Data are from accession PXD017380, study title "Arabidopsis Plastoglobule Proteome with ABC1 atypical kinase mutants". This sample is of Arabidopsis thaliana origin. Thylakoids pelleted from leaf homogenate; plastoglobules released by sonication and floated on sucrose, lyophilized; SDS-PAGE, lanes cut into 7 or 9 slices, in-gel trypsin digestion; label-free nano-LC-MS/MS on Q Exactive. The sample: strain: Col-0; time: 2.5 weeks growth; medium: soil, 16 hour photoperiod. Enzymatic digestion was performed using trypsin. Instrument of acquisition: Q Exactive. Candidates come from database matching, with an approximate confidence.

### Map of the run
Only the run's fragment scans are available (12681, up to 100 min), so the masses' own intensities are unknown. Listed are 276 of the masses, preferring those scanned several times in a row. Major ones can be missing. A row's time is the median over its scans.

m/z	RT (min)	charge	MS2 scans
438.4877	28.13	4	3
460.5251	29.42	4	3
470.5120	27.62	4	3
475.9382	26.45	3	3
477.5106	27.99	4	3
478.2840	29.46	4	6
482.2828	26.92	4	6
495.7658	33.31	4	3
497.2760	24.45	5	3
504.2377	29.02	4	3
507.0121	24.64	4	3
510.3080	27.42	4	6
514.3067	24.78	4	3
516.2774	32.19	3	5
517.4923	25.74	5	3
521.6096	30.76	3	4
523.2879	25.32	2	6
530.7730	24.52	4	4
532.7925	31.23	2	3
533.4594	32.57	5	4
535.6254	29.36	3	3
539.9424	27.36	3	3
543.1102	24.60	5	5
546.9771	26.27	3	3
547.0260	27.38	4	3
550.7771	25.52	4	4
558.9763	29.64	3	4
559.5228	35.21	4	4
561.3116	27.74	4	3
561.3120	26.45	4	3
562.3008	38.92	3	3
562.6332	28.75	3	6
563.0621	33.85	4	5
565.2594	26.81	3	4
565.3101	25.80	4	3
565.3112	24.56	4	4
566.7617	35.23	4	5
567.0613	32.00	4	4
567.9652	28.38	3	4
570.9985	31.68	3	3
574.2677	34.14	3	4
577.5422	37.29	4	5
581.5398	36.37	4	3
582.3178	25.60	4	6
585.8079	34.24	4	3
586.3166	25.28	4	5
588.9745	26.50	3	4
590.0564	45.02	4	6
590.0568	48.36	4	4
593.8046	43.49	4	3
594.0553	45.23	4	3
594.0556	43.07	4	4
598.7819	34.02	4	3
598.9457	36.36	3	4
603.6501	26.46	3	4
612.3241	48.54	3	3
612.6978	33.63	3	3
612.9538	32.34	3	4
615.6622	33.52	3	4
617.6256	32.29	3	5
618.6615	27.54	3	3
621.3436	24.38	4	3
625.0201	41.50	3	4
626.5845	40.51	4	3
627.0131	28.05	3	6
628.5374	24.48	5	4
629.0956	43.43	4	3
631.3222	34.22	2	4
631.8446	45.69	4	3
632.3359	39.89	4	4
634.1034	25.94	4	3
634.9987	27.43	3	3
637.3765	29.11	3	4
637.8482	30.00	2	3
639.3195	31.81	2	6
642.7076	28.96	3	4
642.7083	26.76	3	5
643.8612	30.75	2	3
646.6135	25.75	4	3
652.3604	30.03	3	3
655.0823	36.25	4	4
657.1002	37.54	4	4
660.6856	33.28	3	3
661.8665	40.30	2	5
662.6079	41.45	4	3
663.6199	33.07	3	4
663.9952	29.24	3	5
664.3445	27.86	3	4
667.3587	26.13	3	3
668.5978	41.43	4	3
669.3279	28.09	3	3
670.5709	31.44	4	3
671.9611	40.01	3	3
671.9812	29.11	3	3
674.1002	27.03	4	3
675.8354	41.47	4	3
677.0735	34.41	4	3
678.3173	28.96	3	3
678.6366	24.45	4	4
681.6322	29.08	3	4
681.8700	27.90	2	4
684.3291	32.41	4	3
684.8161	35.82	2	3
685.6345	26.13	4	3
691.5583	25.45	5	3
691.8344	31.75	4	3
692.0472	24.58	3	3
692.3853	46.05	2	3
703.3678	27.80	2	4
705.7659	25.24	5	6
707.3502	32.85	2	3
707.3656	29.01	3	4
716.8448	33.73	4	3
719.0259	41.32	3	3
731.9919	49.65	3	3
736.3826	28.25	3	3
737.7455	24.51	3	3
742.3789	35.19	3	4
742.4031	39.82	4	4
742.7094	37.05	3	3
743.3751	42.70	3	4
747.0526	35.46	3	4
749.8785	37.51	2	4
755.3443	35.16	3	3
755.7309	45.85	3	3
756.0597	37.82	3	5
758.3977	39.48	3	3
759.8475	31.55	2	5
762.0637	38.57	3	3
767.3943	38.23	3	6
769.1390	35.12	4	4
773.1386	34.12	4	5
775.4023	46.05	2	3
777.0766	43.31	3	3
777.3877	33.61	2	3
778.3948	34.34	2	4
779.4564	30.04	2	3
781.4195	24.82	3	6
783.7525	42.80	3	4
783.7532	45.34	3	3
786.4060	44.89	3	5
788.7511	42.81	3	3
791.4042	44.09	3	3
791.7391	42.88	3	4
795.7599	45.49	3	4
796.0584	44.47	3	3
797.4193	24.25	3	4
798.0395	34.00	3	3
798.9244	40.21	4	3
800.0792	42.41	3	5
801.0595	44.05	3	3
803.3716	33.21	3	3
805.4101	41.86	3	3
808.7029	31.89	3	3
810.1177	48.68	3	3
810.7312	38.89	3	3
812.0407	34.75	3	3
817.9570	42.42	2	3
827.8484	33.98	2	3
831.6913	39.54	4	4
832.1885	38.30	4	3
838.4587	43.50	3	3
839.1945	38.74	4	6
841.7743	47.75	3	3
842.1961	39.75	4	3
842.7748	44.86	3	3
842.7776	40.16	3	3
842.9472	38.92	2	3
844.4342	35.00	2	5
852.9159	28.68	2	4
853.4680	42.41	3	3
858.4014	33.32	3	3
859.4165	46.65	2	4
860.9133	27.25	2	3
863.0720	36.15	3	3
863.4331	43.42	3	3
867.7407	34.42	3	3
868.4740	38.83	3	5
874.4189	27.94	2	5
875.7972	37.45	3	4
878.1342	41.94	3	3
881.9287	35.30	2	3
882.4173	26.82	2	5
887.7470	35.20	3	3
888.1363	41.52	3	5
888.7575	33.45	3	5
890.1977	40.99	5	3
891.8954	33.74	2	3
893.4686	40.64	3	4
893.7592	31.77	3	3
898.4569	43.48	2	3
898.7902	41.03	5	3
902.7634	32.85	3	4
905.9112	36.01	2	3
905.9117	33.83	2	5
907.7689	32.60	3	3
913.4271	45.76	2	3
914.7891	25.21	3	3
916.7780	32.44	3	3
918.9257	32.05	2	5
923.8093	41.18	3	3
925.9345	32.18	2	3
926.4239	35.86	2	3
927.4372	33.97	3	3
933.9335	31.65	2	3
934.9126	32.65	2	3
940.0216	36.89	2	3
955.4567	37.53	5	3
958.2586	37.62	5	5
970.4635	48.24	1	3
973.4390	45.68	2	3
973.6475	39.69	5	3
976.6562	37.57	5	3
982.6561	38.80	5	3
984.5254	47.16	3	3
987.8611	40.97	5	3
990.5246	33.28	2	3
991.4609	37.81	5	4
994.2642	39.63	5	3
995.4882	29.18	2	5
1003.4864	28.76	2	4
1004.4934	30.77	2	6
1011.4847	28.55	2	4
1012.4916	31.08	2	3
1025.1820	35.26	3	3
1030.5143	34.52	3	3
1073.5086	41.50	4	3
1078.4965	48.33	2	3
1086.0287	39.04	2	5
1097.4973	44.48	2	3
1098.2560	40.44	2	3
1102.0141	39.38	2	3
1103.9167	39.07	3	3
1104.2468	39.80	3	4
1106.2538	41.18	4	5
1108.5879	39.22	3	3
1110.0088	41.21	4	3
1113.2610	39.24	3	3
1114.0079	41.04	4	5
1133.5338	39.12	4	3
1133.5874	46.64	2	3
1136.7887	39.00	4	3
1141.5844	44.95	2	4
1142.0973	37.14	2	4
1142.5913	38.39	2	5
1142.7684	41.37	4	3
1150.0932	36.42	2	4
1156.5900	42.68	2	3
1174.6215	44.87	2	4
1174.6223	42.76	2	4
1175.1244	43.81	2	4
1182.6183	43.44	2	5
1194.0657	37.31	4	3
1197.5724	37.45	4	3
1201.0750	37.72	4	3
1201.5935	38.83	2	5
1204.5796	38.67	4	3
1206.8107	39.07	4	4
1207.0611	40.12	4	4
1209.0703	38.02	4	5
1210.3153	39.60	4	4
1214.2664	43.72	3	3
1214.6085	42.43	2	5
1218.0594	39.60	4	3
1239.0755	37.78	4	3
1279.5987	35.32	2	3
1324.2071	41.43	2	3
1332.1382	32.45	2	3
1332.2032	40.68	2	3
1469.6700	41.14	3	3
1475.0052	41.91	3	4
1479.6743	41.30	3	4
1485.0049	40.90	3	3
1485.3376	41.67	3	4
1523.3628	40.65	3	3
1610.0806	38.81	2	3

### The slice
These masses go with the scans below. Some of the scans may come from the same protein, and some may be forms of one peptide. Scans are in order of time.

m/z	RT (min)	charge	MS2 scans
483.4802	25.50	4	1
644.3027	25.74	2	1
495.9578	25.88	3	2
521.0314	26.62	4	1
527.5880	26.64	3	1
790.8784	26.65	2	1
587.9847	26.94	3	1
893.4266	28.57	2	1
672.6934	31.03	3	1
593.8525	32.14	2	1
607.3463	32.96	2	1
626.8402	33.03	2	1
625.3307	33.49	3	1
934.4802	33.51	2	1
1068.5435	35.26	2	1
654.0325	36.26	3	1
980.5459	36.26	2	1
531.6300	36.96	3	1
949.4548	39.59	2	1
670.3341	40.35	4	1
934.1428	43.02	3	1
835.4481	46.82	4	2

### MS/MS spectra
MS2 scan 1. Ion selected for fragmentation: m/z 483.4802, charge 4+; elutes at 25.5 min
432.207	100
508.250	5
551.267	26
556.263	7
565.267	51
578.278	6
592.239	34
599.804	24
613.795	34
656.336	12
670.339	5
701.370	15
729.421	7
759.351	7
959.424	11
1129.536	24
Identified fragments:
y3+ 432.207
y4+ 592.239
b5+ 508.250
b11+ 1129.536
b11++ 565.267
b12++ 613.795
b13++ 670.339
b11-H2O++ 556.263
Ranked matches:
- GLAEHKDSYGAPLC(+57.02)PC(+57.02)R - probable, 90%
Source protein: Ferredoxin-thioredoxin reductase catalytic chain, chloroplastic (FTRC, Q9SJ89)

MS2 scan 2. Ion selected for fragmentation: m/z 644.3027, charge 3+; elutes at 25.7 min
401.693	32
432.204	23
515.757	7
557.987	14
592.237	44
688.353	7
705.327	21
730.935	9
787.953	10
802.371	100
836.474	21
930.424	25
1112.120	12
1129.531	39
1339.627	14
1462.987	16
The same neutral mass as scan 1, in a different charge state and at about the same time. The peaks in common include that scan's b11+, y3+ and y4+.
Identified fragments:
y3+ 432.204
y4+ 592.237
y5+ 705.327
y6+ 802.371
y6++ 401.693
y8+ 930.424
b11+ 1129.531
Ranked matches:
- GLAEHKDSYGAPLC(+57.02)PC(+57.02)R - probable, 90%
Source protein: Ferredoxin-thioredoxin reductase catalytic chain, chloroplastic (FTRC, Q9SJ89)

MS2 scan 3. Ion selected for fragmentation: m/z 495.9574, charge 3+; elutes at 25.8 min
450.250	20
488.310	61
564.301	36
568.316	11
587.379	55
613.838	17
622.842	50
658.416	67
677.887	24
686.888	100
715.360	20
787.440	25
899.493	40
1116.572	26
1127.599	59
Identified fragments:
y4+ 488.310
y5+ 587.379
y6+ 658.416
y10+ 1116.572
y11++ 622.842
y12++ 686.888
b8+ 899.493
b8++ 450.250
b10+ 1127.599
b10++ 564.301
y11-H2O++ 613.838
y12-H2O++ 677.887
Ranked matches:
- LKKAEEEAVEIVK - confident, 99%
Source protein: YCF37 (AXX17_At2g19300, A0A178VUP0)

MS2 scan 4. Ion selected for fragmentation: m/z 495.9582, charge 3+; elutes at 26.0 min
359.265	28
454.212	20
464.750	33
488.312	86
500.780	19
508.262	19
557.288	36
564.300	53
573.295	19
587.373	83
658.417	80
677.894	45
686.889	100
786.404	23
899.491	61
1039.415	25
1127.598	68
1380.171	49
Same precursor as scan 3 and at about the same time. The peaks in common include that scan's b8+, b10+, b10++, y4+, y5+, y6+ and y12++.
Identified fragments:
y3+ 359.265
y4+ 488.312
y5+ 587.373
y6+ 658.417
y12++ 686.889
b8+ 899.491
b10+ 1127.598
b10++ 564.300
y12-H2O++ 677.894
Ranked matches:
- LKKAEEEAVEIVK - probable, 90%
Source protein: YCF37 (AXX17_At2g19300, A0A178VUP0)

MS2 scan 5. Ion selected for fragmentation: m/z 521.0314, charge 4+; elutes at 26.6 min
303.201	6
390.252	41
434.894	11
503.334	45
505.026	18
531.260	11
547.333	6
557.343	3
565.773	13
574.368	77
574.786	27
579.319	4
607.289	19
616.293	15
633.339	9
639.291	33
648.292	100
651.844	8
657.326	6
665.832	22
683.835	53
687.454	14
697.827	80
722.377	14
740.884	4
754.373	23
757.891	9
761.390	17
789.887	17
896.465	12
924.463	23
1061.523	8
Identified fragments:
y3+ 390.252
y4+ 503.334
y5+ 574.368
y6+ 687.454
y10++ 579.319
b5+ 633.339
b6+ 761.390
b7+ 924.463
b8+ 1061.523
b8++ 531.260
b9++ 574.786
b10++ 648.292
b11++ 697.827
b12++ 754.373
b13++ 789.887
y5-NH3+ 557.343
y11-H2O++ 651.844
b9-H2O++ 565.773
b10-H2O++ 639.291
a7+ 896.465
Ranked matches:
- YREAIQYHSM(+15.99)VLAISKR - confident, 99%
Source protein: Protein FLUORESCENT IN BLUE LIGHT, chloroplastic (FLU, Q940U6)

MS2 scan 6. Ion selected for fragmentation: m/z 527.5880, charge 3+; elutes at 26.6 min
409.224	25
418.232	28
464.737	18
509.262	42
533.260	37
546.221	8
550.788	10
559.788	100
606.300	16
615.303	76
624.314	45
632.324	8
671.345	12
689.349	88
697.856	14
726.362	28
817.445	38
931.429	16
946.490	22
Identified fragments:
y4+ 418.232
y5+ 533.260
y6+ 632.324
y7+ 689.349
y8+ 817.445
y8++ 409.224
y9+ 946.490
y10++ 509.262
y11++ 559.788
y12++ 624.314
y13++ 697.856
y14++ 726.362
y6-NH3+ 615.303
y7-H2O+ 671.345
y9-H2O++ 464.737
y11-H2O++ 550.788
b5-H2O+ 546.221
b9-H2O+ 931.429
Ranked matches:
- EGFETAEKGVDAAEK - confident, 99%
Source protein: YCF37 (AXX17_At2g19300, A0A178VUP0)

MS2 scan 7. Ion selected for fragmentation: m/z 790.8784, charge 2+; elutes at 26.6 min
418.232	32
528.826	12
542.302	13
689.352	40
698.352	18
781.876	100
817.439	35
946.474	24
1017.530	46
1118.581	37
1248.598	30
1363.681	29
The same neutral mass as scan 6, in a different charge state and at about the same time. Shared peaks include that scan's y4+, y7+, y8+ and y9+.
Identified fragments:
y4+ 418.232
y7+ 689.352
y8+ 817.439
y9+ 946.474
y10+ 1017.530
y11+ 1118.581
parent-H2O++ 781.876
Ranked matches:
- EGFETAEKGVDAAEK - probable, 90%
Source protein: YCF37 (AXX17_At2g19300, A0A178VUP0)

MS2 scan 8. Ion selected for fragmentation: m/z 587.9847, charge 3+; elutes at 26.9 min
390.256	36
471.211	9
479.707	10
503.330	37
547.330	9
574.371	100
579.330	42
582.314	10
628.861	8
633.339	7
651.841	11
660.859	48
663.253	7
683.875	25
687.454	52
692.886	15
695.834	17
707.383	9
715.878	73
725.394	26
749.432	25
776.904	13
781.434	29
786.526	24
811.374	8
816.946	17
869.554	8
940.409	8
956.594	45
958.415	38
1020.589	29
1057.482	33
Compared with scan 5, the neutral mass is about 319.16 Da lighter. Shared peaks include scan 5's y4+, y5+, y6+ and y10++.
Identified fragments:
y4+ 503.330
y5+ 574.371
y6+ 687.454
y7+ 786.526
y9+ 1020.589
y10++ 579.330
y11++ 660.859
y13++ 781.434
y14++ 816.946
y8-CH4SO+ 869.554
y9-CH4SO+ 956.594
y10-CH4SO++ 547.330
y11-CH4SO++ 628.861
y12-H2O++ 715.878
y13-CH4SO++ 749.432
b7-H2O+ 811.374
b8-H2O+ 958.415
b8-H2O++ 479.707
b9-H2O+ 1057.482
parent-NH3+++ 582.314
Ranked matches:
- EAIQYHSM(+15.99)VLAISKR - confident, 99%
Source protein: Protein FLUORESCENT IN BLUE LIGHT, chloroplastic (FLU, Q940U6)

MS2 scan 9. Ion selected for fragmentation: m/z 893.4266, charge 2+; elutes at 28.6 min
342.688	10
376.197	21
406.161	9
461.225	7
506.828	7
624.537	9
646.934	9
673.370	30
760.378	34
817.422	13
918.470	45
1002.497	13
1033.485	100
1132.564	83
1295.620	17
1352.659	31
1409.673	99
Identified fragments:
y4+ 376.197
y7+ 673.370
y9+ 817.422
y10+ 918.470
y11+ 1033.485
y12+ 1132.564
y13+ 1295.620
y14+ 1352.659
y15+ 1409.673
y16-H2O++ 760.378
Ranked matches:
- FTQGGYVDTGSPTVGSGR - confident, 99%
Source protein: hypothetical protein (At2g45200, A0A178VWX1)

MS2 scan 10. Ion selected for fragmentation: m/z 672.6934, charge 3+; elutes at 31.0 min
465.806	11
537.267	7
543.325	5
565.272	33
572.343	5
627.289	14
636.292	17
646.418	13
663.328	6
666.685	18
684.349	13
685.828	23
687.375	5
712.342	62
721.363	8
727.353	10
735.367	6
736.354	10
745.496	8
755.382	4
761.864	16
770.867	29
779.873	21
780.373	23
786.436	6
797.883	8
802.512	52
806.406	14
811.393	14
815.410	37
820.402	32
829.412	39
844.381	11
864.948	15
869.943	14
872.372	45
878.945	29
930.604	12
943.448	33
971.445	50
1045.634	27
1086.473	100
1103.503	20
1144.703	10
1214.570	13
Identified fragments:
y6+ 646.418
y7+ 745.496
y8+ 802.512
y9+ 930.604
y9++ 465.806
y10+ 1045.634
y11+ 1144.703
b5+ 565.272
b6+ 712.342
b7+ 872.372
b8+ 971.445
b9+ 1086.473
b10+ 1214.570
b11++ 636.292
b12++ 685.828
b13++ 736.354
b14++ 779.873
b15++ 829.412
b16++ 878.945
b11-H2O++ 627.289
b13-H2O++ 727.353
b14-H2O++ 770.867
b15-H2O++ 820.402
b16-H2O++ 869.943
a6+ 684.349
a7+ 844.381
a8+ 943.448
parent-H2O+++ 666.685
b14++ M+1 780.373
Ranked matches:
- RSGTYFC(+57.02)VDKGVTSVVIK - confident, 99%
Source protein: Ferredoxin-thioredoxin reductase catalytic chain, chloroplastic (FTRC, Q9SJ89)

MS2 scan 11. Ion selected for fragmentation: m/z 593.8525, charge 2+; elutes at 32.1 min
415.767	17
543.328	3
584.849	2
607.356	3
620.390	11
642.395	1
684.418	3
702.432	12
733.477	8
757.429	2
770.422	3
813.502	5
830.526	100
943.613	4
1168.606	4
Identified fragments:
y5+ 620.390
y6+ 733.477
y7+ 830.526
y7++ 415.767
y8+ 943.613
y7-NH3+ 813.502
parent-H2O++ 584.849
internal PLFGIR 684.418
Ranked matches:
- ENIPLFGIRK - probable, 90%
Source protein: YCF37 (AXX17_At2g19300, A0A178VUP0)

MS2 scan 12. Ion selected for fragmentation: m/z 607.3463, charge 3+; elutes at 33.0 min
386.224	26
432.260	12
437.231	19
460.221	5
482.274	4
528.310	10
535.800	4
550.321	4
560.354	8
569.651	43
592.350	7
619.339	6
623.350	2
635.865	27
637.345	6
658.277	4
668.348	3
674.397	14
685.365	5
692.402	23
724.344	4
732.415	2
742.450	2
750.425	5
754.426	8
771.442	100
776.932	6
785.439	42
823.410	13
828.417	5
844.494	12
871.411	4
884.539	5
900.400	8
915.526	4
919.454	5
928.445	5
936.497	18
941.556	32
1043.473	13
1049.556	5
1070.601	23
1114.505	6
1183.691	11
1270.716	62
Identified fragments:
y4+ 432.260
y5+ 560.354
y6+ 674.397
y7+ 771.442
y7++ 386.224
y8+ 884.539
y9+ 941.556
y10+ 1070.601
y10++ 535.800
y11+ 1183.691
y11++ 592.350
y12+ 1270.716
y12++ 635.865
y13++ 692.402
y14++ 785.439
y15+++ 569.651
b3+ 437.231
b4+ 550.321
b5+ 637.345
b6+ 750.425
b8+ 936.497
y7-NH3+ 754.426
y14-NH3++ 776.932
b5-H2O+ 619.339
b6-H2O+ 732.415
Ranked matches:
- IHWISLEGLPNKGTVR - confident, 99%
Source protein: Coenzyme Q-binding protein COQ10 START domain-containing protein (At4g01883, A0A5S9XPB8)

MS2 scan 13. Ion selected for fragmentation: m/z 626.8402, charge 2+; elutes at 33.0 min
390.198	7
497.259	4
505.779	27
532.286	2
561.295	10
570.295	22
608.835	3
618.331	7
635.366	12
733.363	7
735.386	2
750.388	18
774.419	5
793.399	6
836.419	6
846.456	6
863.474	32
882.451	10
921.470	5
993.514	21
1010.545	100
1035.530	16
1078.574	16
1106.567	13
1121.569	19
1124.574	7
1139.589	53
Identified fragments:
y5+ 635.366
y6+ 750.388
y7+ 863.474
y8+ 1010.545
y8++ 505.779
y9+ 1139.589
y9++ 570.295
b3+ 390.198
b6+ 774.419
b7+ 921.470
b8+ 1035.530
b9+ 1106.567
y6-NH3+ 733.363
y7-NH3+ 846.456
y8-NH3+ 993.514
y8-NH3++ 497.259
y9-H2O+ 1121.569
y9-H2O++ 561.295
a9+ 1078.574
parent-NH3++ 618.331
internal FLDR 532.286
Ranked matches:
- IEFLDRFNAK - confident, 99%
Source protein: Uncharacterized protein (At2g03420, A0A654ET57)

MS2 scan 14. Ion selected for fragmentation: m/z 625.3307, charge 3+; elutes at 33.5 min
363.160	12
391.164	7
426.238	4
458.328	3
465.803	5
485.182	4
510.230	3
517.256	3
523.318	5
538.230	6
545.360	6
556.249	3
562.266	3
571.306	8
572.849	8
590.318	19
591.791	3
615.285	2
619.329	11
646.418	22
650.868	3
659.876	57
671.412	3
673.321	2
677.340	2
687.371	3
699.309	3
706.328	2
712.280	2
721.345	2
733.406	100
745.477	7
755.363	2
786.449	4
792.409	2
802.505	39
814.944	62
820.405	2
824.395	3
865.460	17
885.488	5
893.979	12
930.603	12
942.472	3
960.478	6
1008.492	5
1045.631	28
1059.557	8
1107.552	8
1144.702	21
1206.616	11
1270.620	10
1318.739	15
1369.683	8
Relative to scan 10, the neutral mass is about 142.09 Da lighter. The peaks in common include scan 10's y6+, y8+, y9+, y9++, y10+ and y11+.
Identified fragments:
y4+ 458.328
y5+ 545.360
y6+ 646.418
y7+ 745.477
y8+ 802.505
y9+ 930.603
y9++ 465.803
y10+ 1045.631
y10++ 523.318
y11+ 1144.702
y11++ 572.849
y12+ 1318.739
y12++ 659.876
y13++ 733.406
y14++ 814.944
y15++ 865.460
y16++ 893.979
b5+ 556.249
y12-H2O++ 650.868
b4-H2O+ 391.164
b5-H2O+ 538.230
b6-H2O+ 712.280
parent-H2O+++ 619.329
Ranked matches:
- SGTYFC(+71.04)VDKGVTSVVIK - probable, 90%
Source protein: Ferredoxin-thioredoxin reductase catalytic chain, chloroplastic (FTRC, Q9SJ89)

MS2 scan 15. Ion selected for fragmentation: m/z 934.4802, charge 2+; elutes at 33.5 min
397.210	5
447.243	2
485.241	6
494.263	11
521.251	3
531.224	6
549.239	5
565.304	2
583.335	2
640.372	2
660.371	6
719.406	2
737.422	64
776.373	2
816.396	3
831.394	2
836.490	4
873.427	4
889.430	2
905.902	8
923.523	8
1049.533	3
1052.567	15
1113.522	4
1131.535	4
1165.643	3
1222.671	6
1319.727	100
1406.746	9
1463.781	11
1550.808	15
Identified fragments:
y6+ 640.372
y7+ 737.422
y8+ 836.490
y9+ 923.523
y10+ 1052.567
y11+ 1165.643
y12+ 1222.671
y13+ 1319.727
y13++ 660.371
y14+ 1406.746
y15+ 1463.781
y16+ 1550.808
b6+ 549.239
b9+ 816.396
b12+ 1131.535
y7-H2O+ 719.406
b6-H2O+ 531.224
b12-H2O+ 1113.522
internal PGIE 397.210
internal PGPEL 494.263
Ranked matches:
- GLM(+15.99)SGSPGIESVPGPELPK - confident, 99%
Source protein: Uncharacterized protein (At2g03420, A0A654ET57)

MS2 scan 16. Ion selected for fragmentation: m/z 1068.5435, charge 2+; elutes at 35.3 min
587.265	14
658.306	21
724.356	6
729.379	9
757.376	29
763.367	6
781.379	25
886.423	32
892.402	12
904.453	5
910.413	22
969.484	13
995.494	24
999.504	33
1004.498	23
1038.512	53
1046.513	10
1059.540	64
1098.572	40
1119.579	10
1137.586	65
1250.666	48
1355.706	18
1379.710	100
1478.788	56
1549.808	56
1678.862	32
Identified fragments:
y6+ 724.356
y7+ 781.379
y8+ 910.413
y9+ 1038.512
y10+ 1137.586
y11+ 1250.666
y12+ 1379.710
y13+ 1478.788
y14+ 1549.808
y15+ 1678.862
y16++ 904.453
y18++ 1004.498
b5+ 587.265
b6+ 658.306
b7+ 757.376
b8+ 886.423
b9+ 999.504
b10+ 1098.572
b12+ 1355.706
b18++ 995.494
y7-H2O+ 763.367
y8-H2O+ 892.402
y10-H2O+ 1119.579
a7+ 729.379
parent-H2O++ 1059.540
Ranked matches:
- KAEEEAVEIVKEGFETAEK - confident, 99%
Source protein: YCF37 (AXX17_At2g19300, A0A178VUP0)

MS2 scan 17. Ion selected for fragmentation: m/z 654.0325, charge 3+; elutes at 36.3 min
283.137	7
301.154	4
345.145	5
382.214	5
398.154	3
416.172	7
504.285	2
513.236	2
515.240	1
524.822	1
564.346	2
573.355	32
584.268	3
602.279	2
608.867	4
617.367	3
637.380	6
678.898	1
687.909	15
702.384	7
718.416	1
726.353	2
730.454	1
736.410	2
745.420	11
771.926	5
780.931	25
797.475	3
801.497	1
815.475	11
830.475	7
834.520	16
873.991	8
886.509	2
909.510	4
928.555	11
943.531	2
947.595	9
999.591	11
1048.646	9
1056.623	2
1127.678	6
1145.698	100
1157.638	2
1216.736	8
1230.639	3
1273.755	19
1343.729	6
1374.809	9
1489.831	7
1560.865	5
Identified fragments:
y7+ 834.520
y8+ 947.595
y9+ 1048.646
y9++ 524.822
y10+ 1145.698
y10++ 573.355
y11+ 1216.736
y11++ 608.867
y12+ 1273.755
y12++ 637.380
y13+ 1374.809
y13++ 687.909
y14+ 1489.831
y14++ 745.420
y15+ 1560.865
y15++ 780.931
y16++ 830.475
y17++ 873.991
y18++ 909.510
b4+ 301.154
y10-H2O+ 1127.678
y10-H2O++ 564.346
y13-H2O++ 678.898
y14-H2O++ 736.410
y15-H2O++ 771.926
b4-H2O+ 283.137
b5-H2O+ 382.214
b9-H2O+ 726.353
internal IFDK 504.285
internal PTIFDK 702.384
Ranked matches:
- AAASVADTGAPTIFDKIIAK - confident, 99%
Source protein: F28K20.9 protein (F28K20.9, Q9SA09)

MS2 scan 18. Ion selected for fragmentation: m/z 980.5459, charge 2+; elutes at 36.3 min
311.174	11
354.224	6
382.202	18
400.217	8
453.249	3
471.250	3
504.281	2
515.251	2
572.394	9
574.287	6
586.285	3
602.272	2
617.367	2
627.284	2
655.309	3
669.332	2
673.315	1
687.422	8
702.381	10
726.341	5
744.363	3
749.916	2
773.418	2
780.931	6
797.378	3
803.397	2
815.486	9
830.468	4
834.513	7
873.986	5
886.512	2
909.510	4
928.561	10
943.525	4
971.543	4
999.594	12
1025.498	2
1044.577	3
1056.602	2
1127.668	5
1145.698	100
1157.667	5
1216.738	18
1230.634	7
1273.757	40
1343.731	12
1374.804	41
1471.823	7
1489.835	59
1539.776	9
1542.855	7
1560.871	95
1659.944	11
The same neutral mass as scan 17, at another charge and at about the same time. Recurring here: that scan's y12+, y13+, y14+, y15+, y15++, y16++, y17++ and y18++.
Identified fragments:
y7+ 834.513
y10+ 1145.698
y11+ 1216.738
y12+ 1273.757
y13+ 1374.804
y14+ 1489.835
y15+ 1560.871
y15++ 780.931
y16+ 1659.944
y16++ 830.468
y17++ 873.986
y18++ 909.510
b5+ 400.217
b7+ 586.285
b9+ 744.363
y14-H2O+ 1471.823
y15-H2O+ 1542.855
b6-H2O+ 453.249
b9-H2O+ 726.341
b10-H2O+ 797.378
parent-H2O++ 971.543
internal IFDK 504.281
internal PTIFD 574.287
internal PTIFDK 702.381
Ranked matches:
- AAASVADTGAPTIFDKIIAK - confident, 99%
Source protein: F28K20.9 protein (F28K20.9, Q9SA09)

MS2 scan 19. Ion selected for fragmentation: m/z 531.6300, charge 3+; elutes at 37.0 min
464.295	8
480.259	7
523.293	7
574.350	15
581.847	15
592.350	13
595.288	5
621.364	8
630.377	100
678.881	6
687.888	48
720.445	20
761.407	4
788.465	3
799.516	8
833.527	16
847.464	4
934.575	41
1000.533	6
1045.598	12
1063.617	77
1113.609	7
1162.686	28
Identified fragments:
y5+ 592.350
y6+ 720.445
y7+ 833.527
y8+ 934.575
y9+ 1063.617
y10+ 1162.686
y10++ 581.847
y11++ 630.377
y12++ 687.888
y9-H2O+ 1045.598
y11-H2O++ 621.364
y12-H2O++ 678.881
Ranked matches:
- AFDPVETIKQGFIK - confident, 99%
Source protein: Beta carbonic anhydrase 1, chloroplastic (BCA1, P27140)

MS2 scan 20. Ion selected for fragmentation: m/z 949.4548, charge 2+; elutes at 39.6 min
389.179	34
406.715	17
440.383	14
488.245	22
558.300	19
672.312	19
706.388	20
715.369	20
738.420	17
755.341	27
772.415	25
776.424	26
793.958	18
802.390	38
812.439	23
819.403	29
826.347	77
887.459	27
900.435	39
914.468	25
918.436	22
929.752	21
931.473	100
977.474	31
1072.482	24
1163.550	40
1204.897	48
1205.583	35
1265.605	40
Identified fragments: no ion series assigned
Ranked matches: no confident match

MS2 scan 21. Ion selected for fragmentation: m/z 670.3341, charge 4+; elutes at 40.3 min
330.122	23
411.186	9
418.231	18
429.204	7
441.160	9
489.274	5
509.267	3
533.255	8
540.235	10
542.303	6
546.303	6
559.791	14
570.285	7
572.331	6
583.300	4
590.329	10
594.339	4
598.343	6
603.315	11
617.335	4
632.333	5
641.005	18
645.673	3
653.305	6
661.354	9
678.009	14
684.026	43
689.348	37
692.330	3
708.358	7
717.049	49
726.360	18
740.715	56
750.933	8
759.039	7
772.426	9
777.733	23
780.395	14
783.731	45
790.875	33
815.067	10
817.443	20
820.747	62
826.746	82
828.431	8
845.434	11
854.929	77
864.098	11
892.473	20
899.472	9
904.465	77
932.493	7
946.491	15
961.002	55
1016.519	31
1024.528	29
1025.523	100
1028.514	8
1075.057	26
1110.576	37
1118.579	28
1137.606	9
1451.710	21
Against scan 7, this peptide measures about 1097.57 Da heavier. Shared peaks include that scan's y4+, y7+, y8+, y9+ and y11+.
Identified fragments:
y4+ 418.231
y5+ 533.255
y6+ 632.333
y7+ 689.348
y8+ 817.443
y9+ 946.491
y10++ 509.267
y11+ 1118.579
y11++ 559.791
y14+ 1451.710
y14++ 726.360
y15++ 790.875
y16++ 854.929
y16+++ 570.285
y17++ 904.465
y17+++ 603.315
y18++ 961.002
y18+++ 641.005
y19++ 1025.523
y19+++ 684.026
y20++ 1075.057
y20+++ 717.049
y21++ 1110.576
y21+++ 740.715
y22+++ 783.731
y23+++ 826.746
y19-H2O++ 1016.519
b4-H2O+ 441.160
Ranked matches:
- AEEEAVEIVKEGFETAEKGVDAAEK - confident, 99%
Source protein: YCF37 (AXX17_At2g19300, A0A178VUP0)

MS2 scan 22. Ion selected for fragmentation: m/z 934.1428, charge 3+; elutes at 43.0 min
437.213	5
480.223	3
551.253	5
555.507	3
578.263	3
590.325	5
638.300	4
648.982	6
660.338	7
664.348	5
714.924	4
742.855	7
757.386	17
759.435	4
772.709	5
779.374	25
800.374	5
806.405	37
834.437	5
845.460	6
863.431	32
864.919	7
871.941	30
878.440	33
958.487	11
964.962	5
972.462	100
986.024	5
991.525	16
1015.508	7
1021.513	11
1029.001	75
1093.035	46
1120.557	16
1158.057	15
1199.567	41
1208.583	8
Identified fragments: no ion series assigned
Ranked matches: unassigned

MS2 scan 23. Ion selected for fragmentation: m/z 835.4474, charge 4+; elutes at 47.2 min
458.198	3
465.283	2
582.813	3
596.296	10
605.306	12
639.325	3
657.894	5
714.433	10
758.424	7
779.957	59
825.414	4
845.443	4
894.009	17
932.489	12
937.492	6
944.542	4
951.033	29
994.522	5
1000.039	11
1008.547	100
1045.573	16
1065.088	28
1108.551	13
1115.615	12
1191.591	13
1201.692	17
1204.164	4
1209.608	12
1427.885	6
Identified fragments: no ion series assigned
Ranked matches: unidentified

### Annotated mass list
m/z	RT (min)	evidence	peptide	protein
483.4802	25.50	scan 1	GLAEHKDSYGAPLC(+57.02)PC(+57.02)R	FTRC
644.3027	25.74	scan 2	GLAEHKDSYGAPLC(+57.02)PC(+57.02)R	FTRC
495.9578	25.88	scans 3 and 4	LKKAEEEAVEIVK	YCF37 (A0A178VUP0)
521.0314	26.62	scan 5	YREAIQYHSM(+15.99)VLAISKR	FLU
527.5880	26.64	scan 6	EGFETAEKGVDAAEK	YCF37 (A0A178VUP0)
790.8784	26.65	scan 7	EGFETAEKGVDAAEK	YCF37 (A0A178VUP0)
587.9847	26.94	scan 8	EAIQYHSM(+15.99)VLAISKR	FLU
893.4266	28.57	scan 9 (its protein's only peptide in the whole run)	FTQGGYVDTGSPTVGSGR	hypothetical protein (A0A178VWX1) (rests on one peptide)
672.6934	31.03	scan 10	RSGTYFC(+57.02)VDKGVTSVVIK	FTRC
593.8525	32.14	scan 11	ENIPLFGIRK	YCF37 (A0A178VUP0)
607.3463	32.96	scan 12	IHWISLEGLPNKGTVR	Coenzyme Q-binding protein COQ10 START domain-containing protein (A0A5S9XPB8)
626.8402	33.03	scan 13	IEFLDRFNAK	Uncharacterized protein (A0A654ET57)
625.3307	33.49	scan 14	SGTYFC(+71.04)VDKGVTSVVIK	FTRC
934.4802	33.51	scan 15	GLM(+15.99)SGSPGIESVPGPELPK	Uncharacterized protein (A0A654ET57)
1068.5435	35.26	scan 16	KAEEEAVEIVKEGFETAEK	YCF37 (A0A178VUP0)
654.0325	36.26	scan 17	AAASVADTGAPTIFDKIIAK	F28K20.9
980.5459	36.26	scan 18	AAASVADTGAPTIFDKIIAK	F28K20.9
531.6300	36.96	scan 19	AFDPVETIKQGFIK	BCA1
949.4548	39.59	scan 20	unlabelled	-
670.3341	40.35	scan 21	AEEEAVEIVKEGFETAEKGVDAAEK	YCF37 (A0A178VUP0)
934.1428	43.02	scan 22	unlabelled	-
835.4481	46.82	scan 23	unlabelled	-

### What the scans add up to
- Scans 1, 2, 10 and 14: 3 peptides of Ferredoxin-thioredoxin reductase catalytic chain, chloroplastic (FTRC, Q9SJ89). These scans cover residues 54-88 of its 146 residues.
- Scans 3, 4, 6, 7, 11, 16 and 21: 5 peptides of YCF37 (AXX17_At2g19300, A0A178VUP0). These scans cover residues 72-81 and 83-110 of its 167 residues.
- Scans 5 and 8: 2 peptides of Protein FLUORESCENT IN BLUE LIGHT, chloroplastic (FLU, Q940U6). These scans cover residues 259-275 of its 316 residues.
- Scans 13 and 15: 2 peptides of Uncharacterized protein (At2g03420, A0A654ET57). These scans cover residues 66-94 of its 170 residues.